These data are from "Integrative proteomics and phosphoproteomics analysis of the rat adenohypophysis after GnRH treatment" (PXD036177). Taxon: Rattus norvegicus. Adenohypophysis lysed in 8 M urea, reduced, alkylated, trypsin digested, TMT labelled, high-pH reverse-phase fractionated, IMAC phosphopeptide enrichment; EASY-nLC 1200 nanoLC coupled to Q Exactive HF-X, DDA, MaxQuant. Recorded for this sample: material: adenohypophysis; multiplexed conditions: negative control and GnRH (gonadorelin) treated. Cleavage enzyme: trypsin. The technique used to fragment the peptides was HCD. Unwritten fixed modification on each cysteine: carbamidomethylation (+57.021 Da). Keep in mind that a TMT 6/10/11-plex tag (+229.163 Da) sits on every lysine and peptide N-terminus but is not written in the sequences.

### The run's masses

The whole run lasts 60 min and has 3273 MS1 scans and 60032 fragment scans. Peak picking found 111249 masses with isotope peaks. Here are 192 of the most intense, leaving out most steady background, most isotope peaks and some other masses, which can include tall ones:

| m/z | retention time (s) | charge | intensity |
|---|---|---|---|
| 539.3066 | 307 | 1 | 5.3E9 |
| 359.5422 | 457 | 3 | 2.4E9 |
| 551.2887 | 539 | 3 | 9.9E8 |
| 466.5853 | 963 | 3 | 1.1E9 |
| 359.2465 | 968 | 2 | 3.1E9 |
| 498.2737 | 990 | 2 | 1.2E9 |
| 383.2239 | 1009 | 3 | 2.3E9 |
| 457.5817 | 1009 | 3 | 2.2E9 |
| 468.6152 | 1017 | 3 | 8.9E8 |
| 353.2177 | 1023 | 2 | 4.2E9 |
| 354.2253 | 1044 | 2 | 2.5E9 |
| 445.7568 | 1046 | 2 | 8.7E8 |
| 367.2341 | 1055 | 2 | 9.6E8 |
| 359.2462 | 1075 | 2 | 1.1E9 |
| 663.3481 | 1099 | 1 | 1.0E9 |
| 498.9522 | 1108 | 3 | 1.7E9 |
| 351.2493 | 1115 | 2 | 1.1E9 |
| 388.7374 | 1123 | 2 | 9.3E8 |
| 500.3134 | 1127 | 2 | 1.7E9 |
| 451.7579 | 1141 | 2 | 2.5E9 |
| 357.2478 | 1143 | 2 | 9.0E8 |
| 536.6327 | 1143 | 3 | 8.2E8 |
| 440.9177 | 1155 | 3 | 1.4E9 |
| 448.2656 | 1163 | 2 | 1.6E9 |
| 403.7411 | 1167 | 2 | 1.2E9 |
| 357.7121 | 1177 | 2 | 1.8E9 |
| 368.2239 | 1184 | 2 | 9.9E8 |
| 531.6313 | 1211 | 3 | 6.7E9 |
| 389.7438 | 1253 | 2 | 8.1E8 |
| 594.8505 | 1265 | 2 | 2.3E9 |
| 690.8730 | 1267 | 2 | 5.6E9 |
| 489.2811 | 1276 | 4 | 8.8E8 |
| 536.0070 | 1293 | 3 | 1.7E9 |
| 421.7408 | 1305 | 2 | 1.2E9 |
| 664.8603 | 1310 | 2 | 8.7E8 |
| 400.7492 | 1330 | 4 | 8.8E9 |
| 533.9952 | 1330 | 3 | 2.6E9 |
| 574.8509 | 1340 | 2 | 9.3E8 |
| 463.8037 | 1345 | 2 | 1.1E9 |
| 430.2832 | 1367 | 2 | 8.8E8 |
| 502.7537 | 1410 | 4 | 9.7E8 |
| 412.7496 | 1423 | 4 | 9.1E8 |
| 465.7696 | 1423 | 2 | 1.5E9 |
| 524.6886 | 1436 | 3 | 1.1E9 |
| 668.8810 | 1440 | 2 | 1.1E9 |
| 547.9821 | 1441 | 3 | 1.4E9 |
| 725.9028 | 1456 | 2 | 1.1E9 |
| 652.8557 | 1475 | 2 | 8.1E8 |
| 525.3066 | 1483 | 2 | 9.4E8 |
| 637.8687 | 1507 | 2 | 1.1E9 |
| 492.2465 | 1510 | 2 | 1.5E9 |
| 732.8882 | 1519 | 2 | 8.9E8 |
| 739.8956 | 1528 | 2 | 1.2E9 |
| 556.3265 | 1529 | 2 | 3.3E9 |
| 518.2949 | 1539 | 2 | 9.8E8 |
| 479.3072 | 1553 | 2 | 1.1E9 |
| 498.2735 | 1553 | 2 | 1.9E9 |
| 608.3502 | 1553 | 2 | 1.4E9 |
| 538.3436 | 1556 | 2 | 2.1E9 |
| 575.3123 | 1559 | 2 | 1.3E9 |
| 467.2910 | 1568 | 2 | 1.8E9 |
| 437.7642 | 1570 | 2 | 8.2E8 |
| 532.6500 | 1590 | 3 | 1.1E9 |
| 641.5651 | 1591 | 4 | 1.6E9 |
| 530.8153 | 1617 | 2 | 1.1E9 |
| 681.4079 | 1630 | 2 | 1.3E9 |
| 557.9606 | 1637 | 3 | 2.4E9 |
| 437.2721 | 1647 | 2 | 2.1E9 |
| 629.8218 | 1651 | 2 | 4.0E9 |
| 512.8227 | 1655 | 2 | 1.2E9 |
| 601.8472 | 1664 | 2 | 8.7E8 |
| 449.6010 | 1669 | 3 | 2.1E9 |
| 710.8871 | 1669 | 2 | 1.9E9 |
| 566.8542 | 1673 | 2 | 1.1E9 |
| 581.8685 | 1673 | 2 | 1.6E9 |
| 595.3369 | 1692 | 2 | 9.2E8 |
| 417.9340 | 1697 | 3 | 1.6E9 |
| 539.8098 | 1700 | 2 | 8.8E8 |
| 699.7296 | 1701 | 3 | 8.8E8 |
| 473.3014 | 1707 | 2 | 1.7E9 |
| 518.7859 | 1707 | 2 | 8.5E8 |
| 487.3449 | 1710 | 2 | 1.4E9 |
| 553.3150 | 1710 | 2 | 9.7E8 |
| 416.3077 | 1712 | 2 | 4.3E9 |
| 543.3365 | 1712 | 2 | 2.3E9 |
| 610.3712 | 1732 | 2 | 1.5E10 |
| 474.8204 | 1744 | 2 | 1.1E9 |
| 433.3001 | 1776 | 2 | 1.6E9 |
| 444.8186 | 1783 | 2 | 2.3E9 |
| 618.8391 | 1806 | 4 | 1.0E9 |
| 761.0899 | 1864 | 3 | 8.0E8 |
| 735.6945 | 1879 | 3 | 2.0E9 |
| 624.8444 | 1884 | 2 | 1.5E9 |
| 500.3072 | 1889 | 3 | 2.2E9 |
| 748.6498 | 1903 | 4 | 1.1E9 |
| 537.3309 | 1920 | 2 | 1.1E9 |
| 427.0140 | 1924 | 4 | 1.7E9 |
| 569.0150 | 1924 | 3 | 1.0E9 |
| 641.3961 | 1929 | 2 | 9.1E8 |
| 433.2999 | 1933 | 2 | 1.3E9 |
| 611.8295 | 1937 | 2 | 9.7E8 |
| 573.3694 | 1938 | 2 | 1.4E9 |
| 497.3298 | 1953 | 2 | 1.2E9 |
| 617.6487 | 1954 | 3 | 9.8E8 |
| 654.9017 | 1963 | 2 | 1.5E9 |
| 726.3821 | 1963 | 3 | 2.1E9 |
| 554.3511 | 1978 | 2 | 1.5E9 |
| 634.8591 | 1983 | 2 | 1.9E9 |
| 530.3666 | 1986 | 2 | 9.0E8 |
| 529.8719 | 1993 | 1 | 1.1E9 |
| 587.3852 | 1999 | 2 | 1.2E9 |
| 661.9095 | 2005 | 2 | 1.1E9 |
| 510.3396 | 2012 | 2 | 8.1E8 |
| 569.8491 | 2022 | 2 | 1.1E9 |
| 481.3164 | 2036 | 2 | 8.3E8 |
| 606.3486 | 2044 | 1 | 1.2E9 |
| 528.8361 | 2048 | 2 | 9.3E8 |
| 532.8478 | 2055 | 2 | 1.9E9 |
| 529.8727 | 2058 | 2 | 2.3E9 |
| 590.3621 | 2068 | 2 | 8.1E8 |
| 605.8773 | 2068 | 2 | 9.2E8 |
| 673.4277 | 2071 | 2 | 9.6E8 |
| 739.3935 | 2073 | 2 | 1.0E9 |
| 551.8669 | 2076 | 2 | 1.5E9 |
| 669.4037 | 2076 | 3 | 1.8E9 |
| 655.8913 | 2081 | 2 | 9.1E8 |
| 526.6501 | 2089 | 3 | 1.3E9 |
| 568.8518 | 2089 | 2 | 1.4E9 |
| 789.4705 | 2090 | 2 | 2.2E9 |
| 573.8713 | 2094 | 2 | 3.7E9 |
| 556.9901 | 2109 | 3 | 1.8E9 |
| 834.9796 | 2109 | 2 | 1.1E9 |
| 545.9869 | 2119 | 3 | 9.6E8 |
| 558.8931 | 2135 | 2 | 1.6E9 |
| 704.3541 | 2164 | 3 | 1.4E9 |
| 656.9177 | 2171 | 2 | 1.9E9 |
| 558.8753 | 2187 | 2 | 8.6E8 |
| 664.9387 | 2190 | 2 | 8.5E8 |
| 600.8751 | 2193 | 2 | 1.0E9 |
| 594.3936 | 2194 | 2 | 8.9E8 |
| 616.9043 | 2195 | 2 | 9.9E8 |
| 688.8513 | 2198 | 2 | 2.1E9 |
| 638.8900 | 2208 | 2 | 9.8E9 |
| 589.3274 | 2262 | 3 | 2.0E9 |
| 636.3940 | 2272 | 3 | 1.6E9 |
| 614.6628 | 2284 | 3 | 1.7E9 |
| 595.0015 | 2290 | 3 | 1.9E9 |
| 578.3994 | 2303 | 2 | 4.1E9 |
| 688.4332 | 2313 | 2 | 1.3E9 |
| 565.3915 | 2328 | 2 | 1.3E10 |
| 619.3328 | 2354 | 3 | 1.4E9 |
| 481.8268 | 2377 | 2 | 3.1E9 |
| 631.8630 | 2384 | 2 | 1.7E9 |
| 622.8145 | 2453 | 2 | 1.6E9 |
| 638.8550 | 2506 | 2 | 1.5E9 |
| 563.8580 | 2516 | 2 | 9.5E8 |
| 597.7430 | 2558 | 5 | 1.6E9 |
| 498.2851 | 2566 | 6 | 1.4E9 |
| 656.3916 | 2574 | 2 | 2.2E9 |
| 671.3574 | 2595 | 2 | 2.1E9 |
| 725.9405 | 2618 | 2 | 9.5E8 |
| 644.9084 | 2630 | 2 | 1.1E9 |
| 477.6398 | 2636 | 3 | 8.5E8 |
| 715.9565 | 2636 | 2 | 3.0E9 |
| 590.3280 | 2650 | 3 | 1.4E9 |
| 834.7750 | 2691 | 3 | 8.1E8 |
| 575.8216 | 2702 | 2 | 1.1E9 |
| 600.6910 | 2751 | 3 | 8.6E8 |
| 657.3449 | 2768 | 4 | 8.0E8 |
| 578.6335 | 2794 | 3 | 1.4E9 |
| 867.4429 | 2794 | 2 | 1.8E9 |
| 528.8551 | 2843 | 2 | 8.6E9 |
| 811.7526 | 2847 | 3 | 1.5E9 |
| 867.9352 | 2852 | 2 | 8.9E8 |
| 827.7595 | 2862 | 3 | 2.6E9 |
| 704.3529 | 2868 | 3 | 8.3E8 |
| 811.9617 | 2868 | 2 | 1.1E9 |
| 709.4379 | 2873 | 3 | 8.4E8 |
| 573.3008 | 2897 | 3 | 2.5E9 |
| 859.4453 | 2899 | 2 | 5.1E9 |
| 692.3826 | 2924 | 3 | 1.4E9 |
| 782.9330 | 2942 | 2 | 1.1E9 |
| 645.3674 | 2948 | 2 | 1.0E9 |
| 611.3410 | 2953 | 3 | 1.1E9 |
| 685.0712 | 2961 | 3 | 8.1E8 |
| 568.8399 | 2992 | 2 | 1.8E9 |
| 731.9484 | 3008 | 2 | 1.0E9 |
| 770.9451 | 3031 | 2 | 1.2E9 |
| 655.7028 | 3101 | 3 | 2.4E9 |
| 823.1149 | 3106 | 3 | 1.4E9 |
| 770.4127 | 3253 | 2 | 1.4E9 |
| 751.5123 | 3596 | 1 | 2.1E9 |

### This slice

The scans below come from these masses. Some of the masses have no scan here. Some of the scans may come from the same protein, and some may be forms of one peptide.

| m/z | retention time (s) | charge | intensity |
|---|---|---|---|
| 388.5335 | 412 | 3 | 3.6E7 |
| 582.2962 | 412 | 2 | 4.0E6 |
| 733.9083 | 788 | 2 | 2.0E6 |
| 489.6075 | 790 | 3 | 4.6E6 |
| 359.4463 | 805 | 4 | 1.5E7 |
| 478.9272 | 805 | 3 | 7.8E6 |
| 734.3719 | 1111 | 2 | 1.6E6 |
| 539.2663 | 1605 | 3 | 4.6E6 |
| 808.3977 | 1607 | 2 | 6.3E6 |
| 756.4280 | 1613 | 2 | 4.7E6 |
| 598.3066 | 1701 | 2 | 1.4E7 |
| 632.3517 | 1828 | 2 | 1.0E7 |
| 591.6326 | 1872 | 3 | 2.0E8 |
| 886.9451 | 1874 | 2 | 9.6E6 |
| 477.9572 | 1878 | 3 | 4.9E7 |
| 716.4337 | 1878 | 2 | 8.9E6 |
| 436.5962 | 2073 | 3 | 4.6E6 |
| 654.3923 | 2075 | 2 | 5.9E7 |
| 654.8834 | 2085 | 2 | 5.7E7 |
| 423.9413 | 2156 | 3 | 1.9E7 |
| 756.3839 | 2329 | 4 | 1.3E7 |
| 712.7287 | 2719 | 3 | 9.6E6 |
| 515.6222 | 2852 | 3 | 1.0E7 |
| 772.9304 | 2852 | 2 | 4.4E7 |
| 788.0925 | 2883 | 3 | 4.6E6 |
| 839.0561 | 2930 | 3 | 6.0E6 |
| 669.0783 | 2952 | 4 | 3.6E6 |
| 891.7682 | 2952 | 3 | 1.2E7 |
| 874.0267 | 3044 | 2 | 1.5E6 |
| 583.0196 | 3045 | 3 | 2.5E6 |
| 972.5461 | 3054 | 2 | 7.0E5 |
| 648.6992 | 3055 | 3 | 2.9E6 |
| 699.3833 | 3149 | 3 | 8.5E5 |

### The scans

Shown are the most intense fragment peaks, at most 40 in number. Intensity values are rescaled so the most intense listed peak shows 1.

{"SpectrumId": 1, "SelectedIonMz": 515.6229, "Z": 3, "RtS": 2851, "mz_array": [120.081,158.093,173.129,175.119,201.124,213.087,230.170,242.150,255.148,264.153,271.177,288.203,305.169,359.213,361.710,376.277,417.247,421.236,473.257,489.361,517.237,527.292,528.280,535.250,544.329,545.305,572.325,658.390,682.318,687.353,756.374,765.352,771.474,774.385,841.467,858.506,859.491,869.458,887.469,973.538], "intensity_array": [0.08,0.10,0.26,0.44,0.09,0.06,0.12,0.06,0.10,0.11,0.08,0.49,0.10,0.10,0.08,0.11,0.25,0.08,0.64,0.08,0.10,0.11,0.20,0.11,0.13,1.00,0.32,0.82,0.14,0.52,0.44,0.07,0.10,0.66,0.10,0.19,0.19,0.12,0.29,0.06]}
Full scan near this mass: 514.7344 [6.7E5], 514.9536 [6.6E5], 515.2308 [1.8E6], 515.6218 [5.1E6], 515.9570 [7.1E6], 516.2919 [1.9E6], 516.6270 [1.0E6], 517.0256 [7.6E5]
Matched peaks: 175.119 -> y1, 288.203 -> y2, 417.247 -> y3, 545.305 -> y4, 658.390 -> y5, 771.474 -> y6, 858.506 -> y7, 973.538 -> y8, 359.213 -> b1, 473.257 -> b2, 572.325 -> b3, 687.353 -> b4, 774.385 -> b5, 887.469 -> b6, 158.093 -> y1-NH3, 271.177 -> y2-NH3, 527.292 -> y4-H2O, 528.280 -> y4-NH3, 264.153 -> y4-H2O++, 756.374 -> b5-H2O, 869.458 -> b6-H2O, 544.329 -> a3, 173.129 -> internal-SL-CO, 201.124 -> internal-SL, 242.150 -> internal-IQ, 230.170 -> whole tag
Sequence: ENVDSLIQELR (99%)
From: Vacuolar protein sorting-associated protein 45 (Vps45, O08700)

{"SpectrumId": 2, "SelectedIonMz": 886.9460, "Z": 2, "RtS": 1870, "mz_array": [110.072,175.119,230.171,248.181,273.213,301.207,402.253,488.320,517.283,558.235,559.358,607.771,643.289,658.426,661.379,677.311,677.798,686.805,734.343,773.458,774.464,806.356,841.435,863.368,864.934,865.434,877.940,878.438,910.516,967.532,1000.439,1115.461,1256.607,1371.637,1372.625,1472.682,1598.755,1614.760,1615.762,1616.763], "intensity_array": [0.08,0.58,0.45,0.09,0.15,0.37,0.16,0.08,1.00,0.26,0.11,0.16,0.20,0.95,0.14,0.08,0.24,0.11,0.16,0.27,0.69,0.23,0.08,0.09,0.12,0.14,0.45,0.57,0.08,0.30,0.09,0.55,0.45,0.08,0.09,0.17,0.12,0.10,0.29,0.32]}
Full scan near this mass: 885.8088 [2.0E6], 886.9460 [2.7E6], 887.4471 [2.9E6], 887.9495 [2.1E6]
Matched peaks: 175.119 -> y1, 488.320 -> y4, 559.358 -> y5, 658.426 -> y6, 773.458 -> y7, 910.516 -> y8, 967.532 -> y9, 1256.607 -> y11, 1371.637 -> y12, 1472.682 -> y13, 301.207 -> b1, 402.253 -> b2, 517.283 -> b3, 677.311 -> b4, 806.356 -> b5, 1000.439 -> b7, 1115.461 -> b8, 558.235 -> b8++, 607.771 -> b9++, 643.289 -> b10++, 686.805 -> b11++, 677.798 -> b11-H2O++, 734.343 -> b12-H2O++, 273.213 -> a1, 877.940 -> precursor-H2O++, 878.438 -> precursor-NH3++, 110.072 -> immonium H, 230.171 -> whole tag
Sequence: ATDCEGHDVASLLR (99%)
From: Hexokinase-1 (Hk1, P05708)

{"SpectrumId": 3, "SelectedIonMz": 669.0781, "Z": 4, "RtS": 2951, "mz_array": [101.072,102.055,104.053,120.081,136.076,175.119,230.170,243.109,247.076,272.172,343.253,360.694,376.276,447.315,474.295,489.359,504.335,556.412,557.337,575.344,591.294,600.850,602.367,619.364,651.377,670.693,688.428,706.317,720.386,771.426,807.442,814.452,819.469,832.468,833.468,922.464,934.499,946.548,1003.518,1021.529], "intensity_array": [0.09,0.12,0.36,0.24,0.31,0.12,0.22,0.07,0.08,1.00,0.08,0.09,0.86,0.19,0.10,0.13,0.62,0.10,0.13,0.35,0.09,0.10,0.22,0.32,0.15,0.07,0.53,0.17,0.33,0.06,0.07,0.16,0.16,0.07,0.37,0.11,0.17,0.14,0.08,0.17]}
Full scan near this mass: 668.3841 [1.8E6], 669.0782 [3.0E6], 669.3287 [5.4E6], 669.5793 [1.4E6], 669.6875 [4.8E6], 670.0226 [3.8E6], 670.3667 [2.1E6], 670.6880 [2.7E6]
Matched peaks: 376.276 -> y1, 447.315 -> y2, 504.335 -> y3, 619.364 -> y4, 807.442 -> y6, 922.464 -> y7, 343.253 -> b1, 474.295 -> b2, 575.344 -> b3, 688.428 -> b4, 819.469 -> b5, 934.499 -> b6, 1021.529 -> b7, 557.337 -> b3-H2O, 1003.518 -> b7-H2O, 247.076 -> internal-MD, 101.072 -> immonium Q, 102.055 -> immonium E, 104.053 -> immonium M, 230.170 -> whole tag
Sequence: LMTIMDSMNDQELDSTDGAK (99%)
From: Signal recognition particle subunit SRP54 (Srp54, Q6AYB5)

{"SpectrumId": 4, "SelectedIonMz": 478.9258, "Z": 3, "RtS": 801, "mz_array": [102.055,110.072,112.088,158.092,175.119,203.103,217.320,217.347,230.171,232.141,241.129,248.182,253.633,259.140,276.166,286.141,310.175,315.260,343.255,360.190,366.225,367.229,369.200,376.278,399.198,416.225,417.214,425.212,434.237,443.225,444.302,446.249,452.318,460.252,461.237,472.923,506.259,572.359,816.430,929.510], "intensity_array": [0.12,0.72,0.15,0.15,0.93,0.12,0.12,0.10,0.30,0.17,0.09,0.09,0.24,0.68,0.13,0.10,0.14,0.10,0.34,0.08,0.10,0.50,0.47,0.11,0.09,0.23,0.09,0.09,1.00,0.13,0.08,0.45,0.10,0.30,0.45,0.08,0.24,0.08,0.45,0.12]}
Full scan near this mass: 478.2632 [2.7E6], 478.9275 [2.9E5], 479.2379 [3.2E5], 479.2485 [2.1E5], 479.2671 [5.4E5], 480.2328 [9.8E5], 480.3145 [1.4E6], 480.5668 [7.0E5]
Matched peaks: 175.119 -> y1, 232.141 -> y2, 369.200 -> y3, 506.259 -> y4, 253.633 -> y4++, 310.175 -> y5++, 343.255 -> b1, 444.302 -> b2, 572.359 -> b3, 816.430 -> b5, 929.510 -> b6, 158.092 -> y1-NH3, 315.260 -> a1, 472.923 -> precursor-H2O+++, 102.055 -> immonium E, 110.072 -> immonium H, 112.088 -> immonium R-NH3, 230.171 -> whole tag
Sequence: LTQEDLHHGR (99%)
From: Sodium/hydrogen exchanger 8 (Slc9a8, Q4L208)

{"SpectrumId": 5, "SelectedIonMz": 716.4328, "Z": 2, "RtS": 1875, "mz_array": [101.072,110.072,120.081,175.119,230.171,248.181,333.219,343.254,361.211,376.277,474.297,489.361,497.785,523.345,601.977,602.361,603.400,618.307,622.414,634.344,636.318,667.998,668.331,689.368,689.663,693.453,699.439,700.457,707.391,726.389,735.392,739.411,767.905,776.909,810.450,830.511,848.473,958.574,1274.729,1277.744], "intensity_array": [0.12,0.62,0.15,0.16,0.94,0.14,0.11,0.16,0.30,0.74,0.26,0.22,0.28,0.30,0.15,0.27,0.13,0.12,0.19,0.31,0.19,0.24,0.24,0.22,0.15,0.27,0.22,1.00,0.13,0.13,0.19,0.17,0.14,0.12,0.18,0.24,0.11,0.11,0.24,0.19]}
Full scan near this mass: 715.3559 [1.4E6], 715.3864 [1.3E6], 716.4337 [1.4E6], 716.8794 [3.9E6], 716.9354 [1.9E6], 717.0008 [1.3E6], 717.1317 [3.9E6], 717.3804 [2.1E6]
Matched peaks: 376.277 -> y1, 523.345 -> y2, 622.414 -> y3, 693.453 -> y4, 830.511 -> y5, 958.574 -> y6, 361.211 -> b1, 474.297 -> b2, 739.411 -> b4, 810.450 -> b5, 333.219 -> a1, 101.072 -> immonium Q, 110.072 -> immonium H, 120.081 -> immonium F, 230.171 -> whole tag
Sequence: MIQHAVFK (99%)
From: Signal recognition particle subunit SRP54 (Srp54, Q6AYB5)

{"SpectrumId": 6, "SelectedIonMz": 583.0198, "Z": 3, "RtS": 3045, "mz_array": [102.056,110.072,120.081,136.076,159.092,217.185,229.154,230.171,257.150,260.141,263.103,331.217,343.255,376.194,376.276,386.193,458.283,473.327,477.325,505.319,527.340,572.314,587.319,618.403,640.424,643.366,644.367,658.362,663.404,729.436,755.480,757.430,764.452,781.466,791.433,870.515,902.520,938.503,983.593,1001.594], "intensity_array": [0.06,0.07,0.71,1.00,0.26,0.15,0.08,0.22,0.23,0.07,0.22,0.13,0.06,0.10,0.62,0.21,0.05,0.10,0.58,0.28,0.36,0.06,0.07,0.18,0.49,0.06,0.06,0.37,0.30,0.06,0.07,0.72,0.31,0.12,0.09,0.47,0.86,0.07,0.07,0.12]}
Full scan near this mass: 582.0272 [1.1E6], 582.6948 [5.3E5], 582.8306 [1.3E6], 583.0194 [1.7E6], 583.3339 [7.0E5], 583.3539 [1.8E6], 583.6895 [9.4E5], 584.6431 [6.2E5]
Matched peaks: 376.276 -> y1, 477.325 -> y2, 663.404 -> y3, 764.452 -> y4, 343.255 -> b1, 458.283 -> b2, 587.319 -> b3, 658.362 -> b4, 757.430 -> b5, 870.515 -> b6, 983.593 -> b7, 729.436 -> a5, 102.056 -> immonium E, 159.092 -> immonium W, 230.171 -> whole tag
Sequence: IDEAVLITWTK (99%)
From: Hexokinase-1 (Hk1, P05708)

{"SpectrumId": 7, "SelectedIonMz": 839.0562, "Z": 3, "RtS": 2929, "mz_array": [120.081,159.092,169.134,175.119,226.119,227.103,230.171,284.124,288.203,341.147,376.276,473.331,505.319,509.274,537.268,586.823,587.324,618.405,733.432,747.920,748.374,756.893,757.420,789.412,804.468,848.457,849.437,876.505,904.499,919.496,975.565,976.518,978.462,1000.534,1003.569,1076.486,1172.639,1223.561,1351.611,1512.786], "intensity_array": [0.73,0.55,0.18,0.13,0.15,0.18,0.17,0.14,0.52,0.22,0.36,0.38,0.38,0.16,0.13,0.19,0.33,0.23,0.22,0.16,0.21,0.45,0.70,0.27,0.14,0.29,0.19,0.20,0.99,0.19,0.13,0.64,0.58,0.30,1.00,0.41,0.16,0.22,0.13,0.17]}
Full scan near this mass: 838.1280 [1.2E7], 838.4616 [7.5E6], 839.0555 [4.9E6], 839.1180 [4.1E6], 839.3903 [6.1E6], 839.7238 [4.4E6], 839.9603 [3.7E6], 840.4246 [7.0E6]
Matched peaks: 175.119 -> y1, 288.203 -> y2, 789.412 -> y7, 1076.486 -> y10, 1223.561 -> y11, 1351.611 -> y13, 748.374 -> b4, 978.462 -> b6, 120.081 -> immonium F, 159.092 -> immonium W, 230.171 -> whole tag
Sequence: MCINTEWGAFGDDGSLEDIR (90%)
From: Hexokinase-1 (Hk1, P05708)

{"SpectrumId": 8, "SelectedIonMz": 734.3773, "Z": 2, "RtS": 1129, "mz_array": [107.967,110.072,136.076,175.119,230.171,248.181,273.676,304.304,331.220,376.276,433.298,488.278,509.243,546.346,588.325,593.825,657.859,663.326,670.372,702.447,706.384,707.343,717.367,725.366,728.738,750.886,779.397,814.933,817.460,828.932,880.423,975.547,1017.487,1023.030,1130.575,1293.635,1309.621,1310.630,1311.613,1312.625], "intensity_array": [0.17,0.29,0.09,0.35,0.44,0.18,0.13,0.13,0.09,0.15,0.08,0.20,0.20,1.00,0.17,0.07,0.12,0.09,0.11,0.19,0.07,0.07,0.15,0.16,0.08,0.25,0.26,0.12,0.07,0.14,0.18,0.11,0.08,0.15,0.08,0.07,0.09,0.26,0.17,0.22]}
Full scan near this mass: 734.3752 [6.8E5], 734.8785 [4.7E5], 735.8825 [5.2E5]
Matched peaks: 175.119 -> y1, 588.325 -> y4, 717.367 -> y5, 331.220 -> b1, 880.423 -> b5, 1017.487 -> b6, 509.243 -> b6++, 1130.575 -> b7, 1293.635 -> b8, 725.366 -> precursor-H2O++, 110.072 -> immonium H, 136.076 -> immonium Y, 230.171 -> whole tag
Sequence: TQYEEHIYR (99%)
From: Paired amphipathic helix protein Sin3a (Sin3a, D3ZBP2)

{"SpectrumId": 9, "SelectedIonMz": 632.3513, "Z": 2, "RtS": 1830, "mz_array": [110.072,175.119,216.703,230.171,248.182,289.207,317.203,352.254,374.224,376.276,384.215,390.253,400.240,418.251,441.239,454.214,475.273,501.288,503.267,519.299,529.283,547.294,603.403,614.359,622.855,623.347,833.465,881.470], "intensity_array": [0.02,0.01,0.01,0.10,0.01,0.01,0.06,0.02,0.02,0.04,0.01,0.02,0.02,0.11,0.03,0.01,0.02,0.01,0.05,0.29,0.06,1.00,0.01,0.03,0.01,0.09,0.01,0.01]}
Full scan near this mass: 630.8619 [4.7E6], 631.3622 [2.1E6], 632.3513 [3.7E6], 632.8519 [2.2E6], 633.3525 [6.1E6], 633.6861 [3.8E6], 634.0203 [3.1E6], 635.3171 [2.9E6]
Matched peaks: -
Sequence: no confident match

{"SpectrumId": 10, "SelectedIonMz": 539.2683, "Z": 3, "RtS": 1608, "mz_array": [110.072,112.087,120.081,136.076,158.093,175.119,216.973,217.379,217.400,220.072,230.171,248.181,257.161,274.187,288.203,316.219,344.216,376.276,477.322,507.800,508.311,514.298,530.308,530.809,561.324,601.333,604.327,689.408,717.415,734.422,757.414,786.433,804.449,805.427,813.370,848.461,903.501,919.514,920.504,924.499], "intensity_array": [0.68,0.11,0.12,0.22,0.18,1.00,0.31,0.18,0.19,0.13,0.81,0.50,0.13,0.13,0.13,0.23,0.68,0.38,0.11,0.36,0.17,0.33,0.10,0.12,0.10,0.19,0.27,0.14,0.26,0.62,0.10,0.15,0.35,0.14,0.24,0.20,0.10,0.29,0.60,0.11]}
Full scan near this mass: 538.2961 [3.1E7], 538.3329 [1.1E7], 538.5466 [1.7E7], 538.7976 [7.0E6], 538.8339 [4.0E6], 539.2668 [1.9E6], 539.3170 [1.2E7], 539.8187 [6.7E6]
Matched peaks: 175.119 -> y1, 288.203 -> y2, 514.298 -> y4, 601.333 -> y5, 813.370 -> b5, 158.093 -> y1-NH3, 112.087 -> immonium R-NH3, 136.076 -> immonium Y, 230.171 -> whole tag
Sequence: YMSSDTTSPELR (90%)
From: Paired amphipathic helix protein Sin3a (Sin3a, D3ZBP2)

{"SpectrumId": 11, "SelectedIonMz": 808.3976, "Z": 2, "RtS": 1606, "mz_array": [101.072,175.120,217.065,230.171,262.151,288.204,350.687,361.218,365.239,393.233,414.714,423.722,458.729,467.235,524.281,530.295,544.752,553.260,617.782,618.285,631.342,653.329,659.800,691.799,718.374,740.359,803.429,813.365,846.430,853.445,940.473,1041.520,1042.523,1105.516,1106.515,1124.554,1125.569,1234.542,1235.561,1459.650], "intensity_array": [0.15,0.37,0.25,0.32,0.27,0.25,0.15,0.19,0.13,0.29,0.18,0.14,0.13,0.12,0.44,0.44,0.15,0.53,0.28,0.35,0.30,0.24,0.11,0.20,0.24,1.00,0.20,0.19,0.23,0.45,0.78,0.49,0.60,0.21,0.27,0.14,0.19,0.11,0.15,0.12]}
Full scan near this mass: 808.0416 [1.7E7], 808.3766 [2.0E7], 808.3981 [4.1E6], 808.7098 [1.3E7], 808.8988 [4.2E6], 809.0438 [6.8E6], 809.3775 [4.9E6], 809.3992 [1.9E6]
Same neutral mass as scan 10, in a different charge state and at about the same time. Shared peaks include scan 10's b5, y1 and y2.
Matched peaks: 175.120 -> y1, 288.204 -> y2, 803.429 -> y7, 393.233 -> b1, 524.281 -> b2, 813.365 -> b5, 365.239 -> a1, 230.171 -> whole tag
Sequence: YMSSDTTSPELR (90%)
From: Paired amphipathic helix protein Sin3a (Sin3a, D3ZBP2)

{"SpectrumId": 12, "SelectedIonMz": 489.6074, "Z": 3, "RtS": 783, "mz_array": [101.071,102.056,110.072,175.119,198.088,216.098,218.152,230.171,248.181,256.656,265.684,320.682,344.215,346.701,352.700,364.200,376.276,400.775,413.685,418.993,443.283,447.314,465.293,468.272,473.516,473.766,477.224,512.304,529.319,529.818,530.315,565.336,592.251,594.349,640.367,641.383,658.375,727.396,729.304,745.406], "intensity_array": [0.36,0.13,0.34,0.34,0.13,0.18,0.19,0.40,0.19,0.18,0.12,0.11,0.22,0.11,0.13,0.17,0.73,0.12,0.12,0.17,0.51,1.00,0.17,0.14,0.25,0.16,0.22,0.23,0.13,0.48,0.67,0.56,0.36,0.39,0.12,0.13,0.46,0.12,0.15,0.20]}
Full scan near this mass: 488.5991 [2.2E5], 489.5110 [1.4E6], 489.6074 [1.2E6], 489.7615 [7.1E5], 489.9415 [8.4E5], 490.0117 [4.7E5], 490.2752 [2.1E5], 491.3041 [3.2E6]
Matched peaks: 376.276 -> y1, 447.314 -> y2, 594.349 -> y3, 344.215 -> b1, 443.283 -> b2, 530.315 -> b3, 658.375 -> b4, 745.406 -> b5, 512.304 -> b3-H2O, 640.367 -> b4-H2O, 727.396 -> b5-H2O, 468.272 -> precursor-CH4SO+++, 198.088 -> internal-SQ-H2O, 216.098 -> internal-SQ, 101.071 -> immonium Q, 230.171 -> whole tag
Sequence: NVSQSQM[Oxidation]AK (99%)
From: Signal recognition particle subunit SRP54 (Srp54, Q6AYB5)

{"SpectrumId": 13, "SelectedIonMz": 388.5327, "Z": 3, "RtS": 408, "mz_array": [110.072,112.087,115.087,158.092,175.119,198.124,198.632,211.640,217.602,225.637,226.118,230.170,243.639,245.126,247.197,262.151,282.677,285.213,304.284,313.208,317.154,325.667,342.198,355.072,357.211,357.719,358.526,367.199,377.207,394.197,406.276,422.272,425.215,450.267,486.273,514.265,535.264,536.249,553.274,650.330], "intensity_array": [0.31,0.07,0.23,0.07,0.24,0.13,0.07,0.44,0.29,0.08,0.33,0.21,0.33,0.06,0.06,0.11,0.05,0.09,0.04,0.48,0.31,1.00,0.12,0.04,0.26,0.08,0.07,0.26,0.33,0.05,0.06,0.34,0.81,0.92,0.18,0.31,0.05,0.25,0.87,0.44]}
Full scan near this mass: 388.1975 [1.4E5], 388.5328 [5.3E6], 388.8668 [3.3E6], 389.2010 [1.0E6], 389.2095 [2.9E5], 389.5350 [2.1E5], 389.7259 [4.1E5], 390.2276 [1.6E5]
Matched peaks: 175.119 -> y1, 262.151 -> y2, 425.215 -> y3, 553.274 -> y4, 650.330 -> y5, 325.667 -> y5++, 394.197 -> y6++, 377.207 -> b1, 514.265 -> b2, 158.092 -> y1-NH3, 245.126 -> y2-NH3, 535.264 -> y4-H2O, 536.249 -> y4-NH3, 317.154 -> y5-NH3++, 450.267 -> b2-CH4SO, 486.273 -> a2, 367.199 -> precursor-CH4SO+++, 198.124 -> internal-PQ-CO, 226.118 -> internal-PQ, 110.072 -> immonium H, 112.087 -> immonium R-NH3, 230.170 -> whole tag
Sequence: M[Oxidation]HPQYSR (99%)
From: Hexokinase-1 (Hk1, P05708)

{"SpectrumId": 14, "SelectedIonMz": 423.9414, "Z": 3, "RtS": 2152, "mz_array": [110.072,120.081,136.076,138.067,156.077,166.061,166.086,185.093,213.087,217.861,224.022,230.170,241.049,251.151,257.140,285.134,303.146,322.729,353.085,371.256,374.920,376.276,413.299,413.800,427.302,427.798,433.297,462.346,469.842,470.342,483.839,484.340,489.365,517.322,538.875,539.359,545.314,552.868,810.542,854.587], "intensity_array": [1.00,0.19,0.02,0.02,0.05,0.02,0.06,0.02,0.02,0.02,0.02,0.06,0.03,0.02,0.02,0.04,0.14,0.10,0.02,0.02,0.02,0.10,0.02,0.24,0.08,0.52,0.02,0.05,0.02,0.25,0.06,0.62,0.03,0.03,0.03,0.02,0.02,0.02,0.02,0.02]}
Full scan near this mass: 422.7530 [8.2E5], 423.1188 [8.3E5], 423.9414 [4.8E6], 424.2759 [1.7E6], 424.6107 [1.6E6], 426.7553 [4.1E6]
Matched peaks: 166.086 -> y1, 303.146 -> y2, 322.729 -> b2++, 371.256 -> b3++, 854.587 -> b4, 427.798 -> b4++, 484.340 -> b5++, 552.868 -> b6++, 285.134 -> y2-H2O, 251.151 -> internal-LH, 110.072 -> immonium H, 120.081 -> immonium F, 230.170 -> whole tag
Sequence: GKPILHF (95%)
From: Alcohol dehydrogenase class-3 (Adh5, P12711)

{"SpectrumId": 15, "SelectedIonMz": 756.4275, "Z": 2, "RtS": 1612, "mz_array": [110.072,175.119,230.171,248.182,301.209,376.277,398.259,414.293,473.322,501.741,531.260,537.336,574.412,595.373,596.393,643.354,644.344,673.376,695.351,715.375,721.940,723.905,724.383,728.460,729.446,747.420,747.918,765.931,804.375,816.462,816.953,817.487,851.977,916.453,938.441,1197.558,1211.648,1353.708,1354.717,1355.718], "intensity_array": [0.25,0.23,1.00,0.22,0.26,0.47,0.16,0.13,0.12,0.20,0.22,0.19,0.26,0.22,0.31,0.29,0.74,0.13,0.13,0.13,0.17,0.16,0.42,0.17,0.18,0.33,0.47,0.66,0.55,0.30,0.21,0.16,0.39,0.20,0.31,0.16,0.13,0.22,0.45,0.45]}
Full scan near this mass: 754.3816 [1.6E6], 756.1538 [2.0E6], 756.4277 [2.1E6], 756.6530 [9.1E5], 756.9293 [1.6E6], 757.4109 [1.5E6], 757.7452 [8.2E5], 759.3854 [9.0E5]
Matched peaks: 376.277 -> y1, 574.412 -> y3, 1211.648 -> y10, 301.209 -> b1, 695.351 -> b5, 938.441 -> b8, 747.420 -> precursor-H2O++, 747.918 -> precursor-NH3++, 230.171 -> whole tag
Sequence: ASGVEGADVVK, carrying a sodium ion in place of a proton (+21.982 Da) at an undetermined site (40%)
From: Hexokinase-1 (Hk1, P05708), if the peptide is right

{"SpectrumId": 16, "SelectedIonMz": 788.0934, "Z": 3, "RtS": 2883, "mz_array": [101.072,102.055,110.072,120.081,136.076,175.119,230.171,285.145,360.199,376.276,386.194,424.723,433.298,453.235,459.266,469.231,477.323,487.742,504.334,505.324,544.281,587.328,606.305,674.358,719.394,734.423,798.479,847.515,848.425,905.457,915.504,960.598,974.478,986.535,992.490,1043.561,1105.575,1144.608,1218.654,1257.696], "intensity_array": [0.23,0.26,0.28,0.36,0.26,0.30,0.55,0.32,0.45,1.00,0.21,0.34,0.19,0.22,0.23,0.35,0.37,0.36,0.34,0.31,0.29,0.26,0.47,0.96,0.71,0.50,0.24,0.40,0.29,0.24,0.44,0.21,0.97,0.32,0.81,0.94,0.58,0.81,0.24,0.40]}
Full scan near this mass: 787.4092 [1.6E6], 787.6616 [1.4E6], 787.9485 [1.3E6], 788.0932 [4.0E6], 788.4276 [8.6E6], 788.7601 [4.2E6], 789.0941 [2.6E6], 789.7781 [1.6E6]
Matched peaks: 175.119 -> y1, 360.199 -> y3, 459.266 -> y4, 587.328 -> y5, 674.358 -> y6, 915.504 -> y8, 986.535 -> y9, 1043.561 -> y10, 1144.608 -> y11, 1257.696 -> y12, 606.305 -> b4, 719.394 -> b5, 905.457 -> b7, 992.490 -> b8, 1105.575 -> b9, 1218.654 -> b10, 974.478 -> b8-H2O, 101.072 -> immonium Q, 102.055 -> immonium E, 120.081 -> immonium F, 230.171 -> whole tag
Sequence: GGDFLEGSIITGAQLSQVNAR (99%)
From: Peroxisomal acyl-coenzyme A oxidase 1 (Acox1, P07872)

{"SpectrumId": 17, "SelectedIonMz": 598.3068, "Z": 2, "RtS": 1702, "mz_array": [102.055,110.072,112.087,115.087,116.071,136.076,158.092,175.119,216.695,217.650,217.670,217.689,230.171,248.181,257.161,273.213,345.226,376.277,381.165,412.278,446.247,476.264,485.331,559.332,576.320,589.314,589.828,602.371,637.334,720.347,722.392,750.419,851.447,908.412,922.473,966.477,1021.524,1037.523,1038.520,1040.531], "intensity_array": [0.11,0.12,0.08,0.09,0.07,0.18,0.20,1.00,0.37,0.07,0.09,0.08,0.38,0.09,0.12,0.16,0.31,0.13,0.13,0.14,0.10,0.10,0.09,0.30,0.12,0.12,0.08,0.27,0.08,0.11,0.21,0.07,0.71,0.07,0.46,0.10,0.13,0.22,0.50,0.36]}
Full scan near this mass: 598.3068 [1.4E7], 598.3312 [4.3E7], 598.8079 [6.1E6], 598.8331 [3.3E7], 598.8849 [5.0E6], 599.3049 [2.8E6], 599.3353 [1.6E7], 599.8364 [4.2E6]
Matched peaks: 175.119 -> y1, 345.226 -> y3, 476.264 -> y4, 720.347 -> b4, 908.412 -> b6, 158.092 -> y1-NH3, 102.055 -> immonium E, 112.087 -> immonium R-NH3, 230.171 -> whole tag
Sequence: TEMEMGLR (98%)
From: Hexokinase-1 (Hk1, P05708)

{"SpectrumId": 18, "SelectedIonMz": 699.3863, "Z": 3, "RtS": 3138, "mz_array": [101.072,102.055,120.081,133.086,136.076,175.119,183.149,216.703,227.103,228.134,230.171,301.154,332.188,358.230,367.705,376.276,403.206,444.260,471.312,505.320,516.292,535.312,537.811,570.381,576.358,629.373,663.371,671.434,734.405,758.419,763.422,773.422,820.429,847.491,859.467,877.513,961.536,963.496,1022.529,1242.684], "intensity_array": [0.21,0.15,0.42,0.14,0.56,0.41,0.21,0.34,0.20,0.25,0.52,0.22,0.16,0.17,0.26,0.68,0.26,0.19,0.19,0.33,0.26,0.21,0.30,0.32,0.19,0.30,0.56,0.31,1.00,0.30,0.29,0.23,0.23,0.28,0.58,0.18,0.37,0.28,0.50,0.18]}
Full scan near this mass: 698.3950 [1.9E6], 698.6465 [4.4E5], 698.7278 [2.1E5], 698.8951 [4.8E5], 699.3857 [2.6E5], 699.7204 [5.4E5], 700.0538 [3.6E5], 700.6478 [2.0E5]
Matched peaks: 175.119 -> y1, 403.206 -> y3, 516.292 -> y4, 629.373 -> y5, 758.419 -> y6, 859.467 -> y7, 1022.529 -> y8, 535.312 -> b3, 663.371 -> b4, 734.405 -> b5, 847.491 -> b6, 961.536 -> b7, 228.134 -> internal-LN, 101.072 -> immonium Q, 102.055 -> immonium E, 136.076 -> immonium Y, 230.171 -> whole tag
Sequence: AYAQALNLYTELLNNR (99%)
From: Small ribosomal subunit protein mS39 (Ptcd3, A0A8I6ANU2)

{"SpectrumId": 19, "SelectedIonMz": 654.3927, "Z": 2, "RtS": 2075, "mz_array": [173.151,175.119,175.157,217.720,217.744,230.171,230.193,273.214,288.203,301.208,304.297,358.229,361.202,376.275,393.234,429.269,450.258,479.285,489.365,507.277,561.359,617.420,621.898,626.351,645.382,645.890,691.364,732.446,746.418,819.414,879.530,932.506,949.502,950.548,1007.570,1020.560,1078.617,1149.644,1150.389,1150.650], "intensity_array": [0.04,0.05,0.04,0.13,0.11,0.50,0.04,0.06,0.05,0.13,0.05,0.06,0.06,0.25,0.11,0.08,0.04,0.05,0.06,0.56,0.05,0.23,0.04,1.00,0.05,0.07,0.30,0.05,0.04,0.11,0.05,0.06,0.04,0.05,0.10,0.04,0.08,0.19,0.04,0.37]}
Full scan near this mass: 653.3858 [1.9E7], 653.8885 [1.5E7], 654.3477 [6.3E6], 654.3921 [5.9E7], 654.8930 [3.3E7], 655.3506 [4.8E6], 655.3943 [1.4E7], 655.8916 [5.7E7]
Matched peaks: 376.275 -> y1, 489.365 -> y2, 617.420 -> y3, 732.446 -> y4, 879.530 -> y5, 950.548 -> y6, 1007.570 -> y7, 301.208 -> b1, 358.229 -> b2, 429.269 -> b3, 691.364 -> b5, 819.414 -> b6, 932.506 -> b7, 273.214 -> a1, 645.382 -> precursor-H2O++, 230.171 -> whole tag
Sequence: AGAFDQLK (99%)
From: Signal recognition particle subunit SRP54 (Srp54, Q6AYB5)

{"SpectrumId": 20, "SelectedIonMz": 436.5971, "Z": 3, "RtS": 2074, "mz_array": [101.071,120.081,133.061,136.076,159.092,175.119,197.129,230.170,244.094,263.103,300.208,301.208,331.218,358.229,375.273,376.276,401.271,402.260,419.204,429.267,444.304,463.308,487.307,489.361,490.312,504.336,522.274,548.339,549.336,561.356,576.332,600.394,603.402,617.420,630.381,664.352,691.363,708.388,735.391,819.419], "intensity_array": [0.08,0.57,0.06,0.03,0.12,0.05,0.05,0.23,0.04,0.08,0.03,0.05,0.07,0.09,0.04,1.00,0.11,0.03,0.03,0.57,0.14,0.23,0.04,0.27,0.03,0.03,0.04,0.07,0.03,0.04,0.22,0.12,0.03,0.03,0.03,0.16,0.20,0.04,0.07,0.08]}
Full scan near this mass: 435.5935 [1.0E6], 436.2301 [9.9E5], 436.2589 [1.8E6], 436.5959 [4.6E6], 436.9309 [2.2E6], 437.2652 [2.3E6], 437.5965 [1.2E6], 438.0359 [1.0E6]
The same neutral mass as scan 19, in a different charge state and at about the same time. Shared peaks include scan 19's b1, b2, b3, b5, b6, y1, y2 and y3.
Matched peaks: 376.276 -> y1, 489.361 -> y2, 617.420 -> y3, 301.208 -> b1, 358.229 -> b2, 429.267 -> b3, 576.332 -> b4, 691.363 -> b5, 819.419 -> b6, 600.394 -> y3-NH3, 401.271 -> a3, 548.339 -> a4, 244.094 -> internal-DQ, 263.103 -> internal-FD, 101.071 -> immonium Q, 120.081 -> immonium F, 230.170 -> whole tag
Sequence: AGAFDQLK (99%)
From: Signal recognition particle subunit SRP54 (Srp54, Q6AYB5)

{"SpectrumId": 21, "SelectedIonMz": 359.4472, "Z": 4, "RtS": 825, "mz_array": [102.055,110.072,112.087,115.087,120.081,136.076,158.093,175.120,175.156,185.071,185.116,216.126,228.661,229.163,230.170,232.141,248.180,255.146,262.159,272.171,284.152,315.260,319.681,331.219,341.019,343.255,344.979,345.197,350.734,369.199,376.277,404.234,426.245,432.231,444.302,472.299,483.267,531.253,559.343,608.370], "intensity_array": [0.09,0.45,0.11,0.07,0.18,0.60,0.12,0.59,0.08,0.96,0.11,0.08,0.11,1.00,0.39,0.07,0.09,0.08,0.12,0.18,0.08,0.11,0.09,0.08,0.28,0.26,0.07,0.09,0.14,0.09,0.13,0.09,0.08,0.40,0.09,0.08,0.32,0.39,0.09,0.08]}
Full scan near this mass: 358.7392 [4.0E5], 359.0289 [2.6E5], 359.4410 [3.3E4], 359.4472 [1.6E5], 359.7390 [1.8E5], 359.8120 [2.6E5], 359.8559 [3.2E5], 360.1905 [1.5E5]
Same neutral mass as scan 4, at another charge and at about the same time. The peaks in common include scan 4's b1, b2, y1, y2 and y3.
Matched peaks: 175.120 -> y1, 232.141 -> y2, 369.199 -> y3, 343.255 -> b1, 444.302 -> b2, 158.093 -> y1-NH3, 315.260 -> a1, 102.055 -> immonium E, 110.072 -> immonium H, 112.087 -> immonium R-NH3, 230.170 -> whole tag
Sequence: LTQEDLHHGR (75%)
From: Sodium/hydrogen exchanger 8 (Slc9a8, Q4L208), if the peptide is right

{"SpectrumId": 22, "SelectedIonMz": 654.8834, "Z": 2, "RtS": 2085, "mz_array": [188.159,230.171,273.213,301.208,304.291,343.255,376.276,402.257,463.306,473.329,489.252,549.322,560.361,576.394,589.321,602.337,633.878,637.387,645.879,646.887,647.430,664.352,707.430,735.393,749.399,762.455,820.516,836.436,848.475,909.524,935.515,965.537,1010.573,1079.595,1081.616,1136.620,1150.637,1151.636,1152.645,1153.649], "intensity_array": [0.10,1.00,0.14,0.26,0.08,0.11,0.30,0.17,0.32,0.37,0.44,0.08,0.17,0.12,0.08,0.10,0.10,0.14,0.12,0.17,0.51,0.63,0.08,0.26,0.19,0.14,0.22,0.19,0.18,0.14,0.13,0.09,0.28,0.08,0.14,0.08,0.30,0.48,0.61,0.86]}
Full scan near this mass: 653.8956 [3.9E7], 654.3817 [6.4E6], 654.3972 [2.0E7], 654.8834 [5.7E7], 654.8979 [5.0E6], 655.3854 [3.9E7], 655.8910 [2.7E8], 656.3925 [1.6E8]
Matched peaks: 376.276 -> y1, 473.329 -> y2, 560.361 -> y3, 707.430 -> y4, 820.516 -> y5, 489.252 -> b3, 602.337 -> b4, 749.399 -> b5, 836.436 -> b6, 645.879 -> precursor-H2O++, 230.171 -> whole tag
Sequence: GSDLFSPK (99%)
From: Vacuolar protein sorting-associated protein 45 (Vps45, O08700)

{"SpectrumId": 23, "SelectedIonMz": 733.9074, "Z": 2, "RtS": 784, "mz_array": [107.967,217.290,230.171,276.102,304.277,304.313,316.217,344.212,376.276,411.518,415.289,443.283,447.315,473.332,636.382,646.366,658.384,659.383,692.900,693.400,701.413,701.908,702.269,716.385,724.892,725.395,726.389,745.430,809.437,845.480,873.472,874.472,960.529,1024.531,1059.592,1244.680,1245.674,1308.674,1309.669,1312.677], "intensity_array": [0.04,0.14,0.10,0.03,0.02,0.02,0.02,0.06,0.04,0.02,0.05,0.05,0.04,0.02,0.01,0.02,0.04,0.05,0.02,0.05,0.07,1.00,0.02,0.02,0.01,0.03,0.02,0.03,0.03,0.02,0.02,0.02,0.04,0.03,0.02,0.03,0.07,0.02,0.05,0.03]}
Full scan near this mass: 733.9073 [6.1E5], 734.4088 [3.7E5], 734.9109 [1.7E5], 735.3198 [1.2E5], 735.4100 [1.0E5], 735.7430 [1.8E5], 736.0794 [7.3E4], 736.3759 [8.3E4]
Same neutral mass as scan 12, at another charge and at about the same time. The peaks in common include scan 12's b1, b2, b4, y1 and y2.
Matched peaks: 376.276 -> y1, 447.315 -> y2, 809.437 -> y5, 1024.531 -> y7, 344.212 -> b1, 443.283 -> b2, 658.384 -> b4, 873.472 -> b6, 960.529 -> y7-CH4SO, 316.217 -> a1, 415.289 -> a2, 701.908 -> precursor-CH4SO++, 724.892 -> precursor-H2O++, 725.395 -> precursor-NH3++, 230.171 -> whole tag, 874.472 -> b6 isotope
Sequence: NVSQSQM[Oxidation]AK (99%)
From: Signal recognition particle subunit SRP54 (Srp54, Q6AYB5)

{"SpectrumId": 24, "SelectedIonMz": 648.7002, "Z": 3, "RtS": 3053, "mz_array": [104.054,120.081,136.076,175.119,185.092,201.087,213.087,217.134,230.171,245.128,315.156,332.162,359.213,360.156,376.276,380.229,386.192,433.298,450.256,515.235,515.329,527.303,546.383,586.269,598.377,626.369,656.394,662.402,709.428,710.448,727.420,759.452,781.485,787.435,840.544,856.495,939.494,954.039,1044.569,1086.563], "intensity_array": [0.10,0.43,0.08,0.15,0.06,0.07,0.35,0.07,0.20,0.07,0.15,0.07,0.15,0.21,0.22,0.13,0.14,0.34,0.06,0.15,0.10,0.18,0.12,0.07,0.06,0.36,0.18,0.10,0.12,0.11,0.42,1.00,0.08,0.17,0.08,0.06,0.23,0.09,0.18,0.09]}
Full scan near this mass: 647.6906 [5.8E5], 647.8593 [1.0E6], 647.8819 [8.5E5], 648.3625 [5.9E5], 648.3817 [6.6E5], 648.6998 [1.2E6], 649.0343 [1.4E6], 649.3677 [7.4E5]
Matched peaks: 175.119 -> y1, 515.329 -> y4, 662.402 -> y5, 759.452 -> y6, 380.229 -> y6++, 359.213 -> b1, 527.303 -> b3, 626.369 -> b4, 727.420 -> b5, 939.494 -> b7, 1086.563 -> b8, 598.377 -> a4, 185.092 -> internal-PD-CO, 213.087 -> internal-PD, 217.134 -> internal-PF-CO, 245.128 -> internal-PF, 360.156 -> internal-PDF, 120.081 -> immonium F, 230.171 -> whole tag
Sequence: EPAVTPDFVPFVQLR (90%)

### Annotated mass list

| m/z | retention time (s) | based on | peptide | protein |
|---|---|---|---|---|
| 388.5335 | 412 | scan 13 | M[Oxidation]HPQYSR | Hk1 |
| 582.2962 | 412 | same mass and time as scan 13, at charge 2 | M[Oxidation]HPQYSR | Hk1 |
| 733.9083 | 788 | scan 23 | NVSQSQM[Oxidation]AK | Srp54 |
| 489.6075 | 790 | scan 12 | NVSQSQM[Oxidation]AK | Srp54 |
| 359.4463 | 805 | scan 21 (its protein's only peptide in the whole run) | LTQEDLHHGR (uncertain) | Slc9a8, if the peptide is right (rests on one peptide) |
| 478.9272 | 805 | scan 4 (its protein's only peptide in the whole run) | LTQEDLHHGR | Slc9a8 (rests on one peptide) |
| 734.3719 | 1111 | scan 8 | TQYEEHIYR | Sin3a |
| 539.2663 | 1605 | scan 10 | YMSSDTTSPELR | Sin3a |
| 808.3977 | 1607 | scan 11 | YMSSDTTSPELR | Sin3a |
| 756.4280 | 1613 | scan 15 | ASGVEGADVVK with a sodium ion in place of a proton (+21.982 Da) (unlocalised) (only a guess) | Hk1, if the peptide is right |
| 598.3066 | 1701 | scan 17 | TEMEMGLR | Hk1 |
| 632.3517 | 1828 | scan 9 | unassigned | - |
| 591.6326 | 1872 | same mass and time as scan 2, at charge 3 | ATDCEGHDVASLLR | Hk1 |
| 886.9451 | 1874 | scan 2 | ATDCEGHDVASLLR | Hk1 |
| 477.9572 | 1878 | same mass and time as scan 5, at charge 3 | MIQHAVFK | Srp54 |
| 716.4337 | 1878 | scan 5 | MIQHAVFK | Srp54 |
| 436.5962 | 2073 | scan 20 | AGAFDQLK | Srp54 |
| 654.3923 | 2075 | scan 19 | AGAFDQLK | Srp54 |
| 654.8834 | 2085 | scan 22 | GSDLFSPK | Vps45 |
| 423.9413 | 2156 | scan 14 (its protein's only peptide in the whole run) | GKPILHF | Adh5 (rests on one peptide) |
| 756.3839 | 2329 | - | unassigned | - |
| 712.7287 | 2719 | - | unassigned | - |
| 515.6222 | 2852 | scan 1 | ENVDSLIQELR | Vps45 |
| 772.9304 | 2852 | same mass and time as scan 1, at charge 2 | ENVDSLIQELR | Vps45 |
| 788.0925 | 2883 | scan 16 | GGDFLEGSIITGAQLSQVNAR | Acox1 |
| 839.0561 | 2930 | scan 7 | MCINTEWGAFGDDGSLEDIR | Hk1 |
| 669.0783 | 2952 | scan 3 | LMTIMDSMNDQELDSTDGAK | Srp54 |
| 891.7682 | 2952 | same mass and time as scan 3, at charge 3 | LMTIMDSMNDQELDSTDGAK | Srp54 |
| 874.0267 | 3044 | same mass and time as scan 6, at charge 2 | IDEAVLITWTK | Hk1 |
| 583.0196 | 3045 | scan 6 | IDEAVLITWTK | Hk1 |
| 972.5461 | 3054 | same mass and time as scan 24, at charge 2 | EPAVTPDFVPFVQLR | - |
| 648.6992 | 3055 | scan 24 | EPAVTPDFVPFVQLR | - |
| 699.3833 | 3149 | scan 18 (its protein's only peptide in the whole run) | AYAQALNLYTELLNNR | Ptcd3 (rests on one peptide) |

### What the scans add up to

- Scans 1 and 22: 2 peptides of Vacuolar protein sorting-associated protein 45 (Vps45, O08700). These scans cover residues 77-87 and 436-443 of its 570 residues.
- Scans 2, 6, 7, 13 and 17: 5 peptides of Hexokinase-1 (Hk1, P05708). These scans cover residues 163-173, 255-274, 419-425, 493-500 and 625-638 of its 918 residues. Scan 15 may belong here too.
- Scans 3, 5, 12, 19, 20 and 23: 4 peptides of Signal recognition particle subunit SRP54 (Srp54, Q6AYB5). These scans cover residues 74-81, 142-149, 375-394 and 449-457 of its 504 residues.
- Scans 8, 10 and 11: 2 peptides of Paired amphipathic helix protein Sin3a (Sin3a, D3ZBP2). These scans cover residues 604-612 and 1109-1120 of its 1277 residues.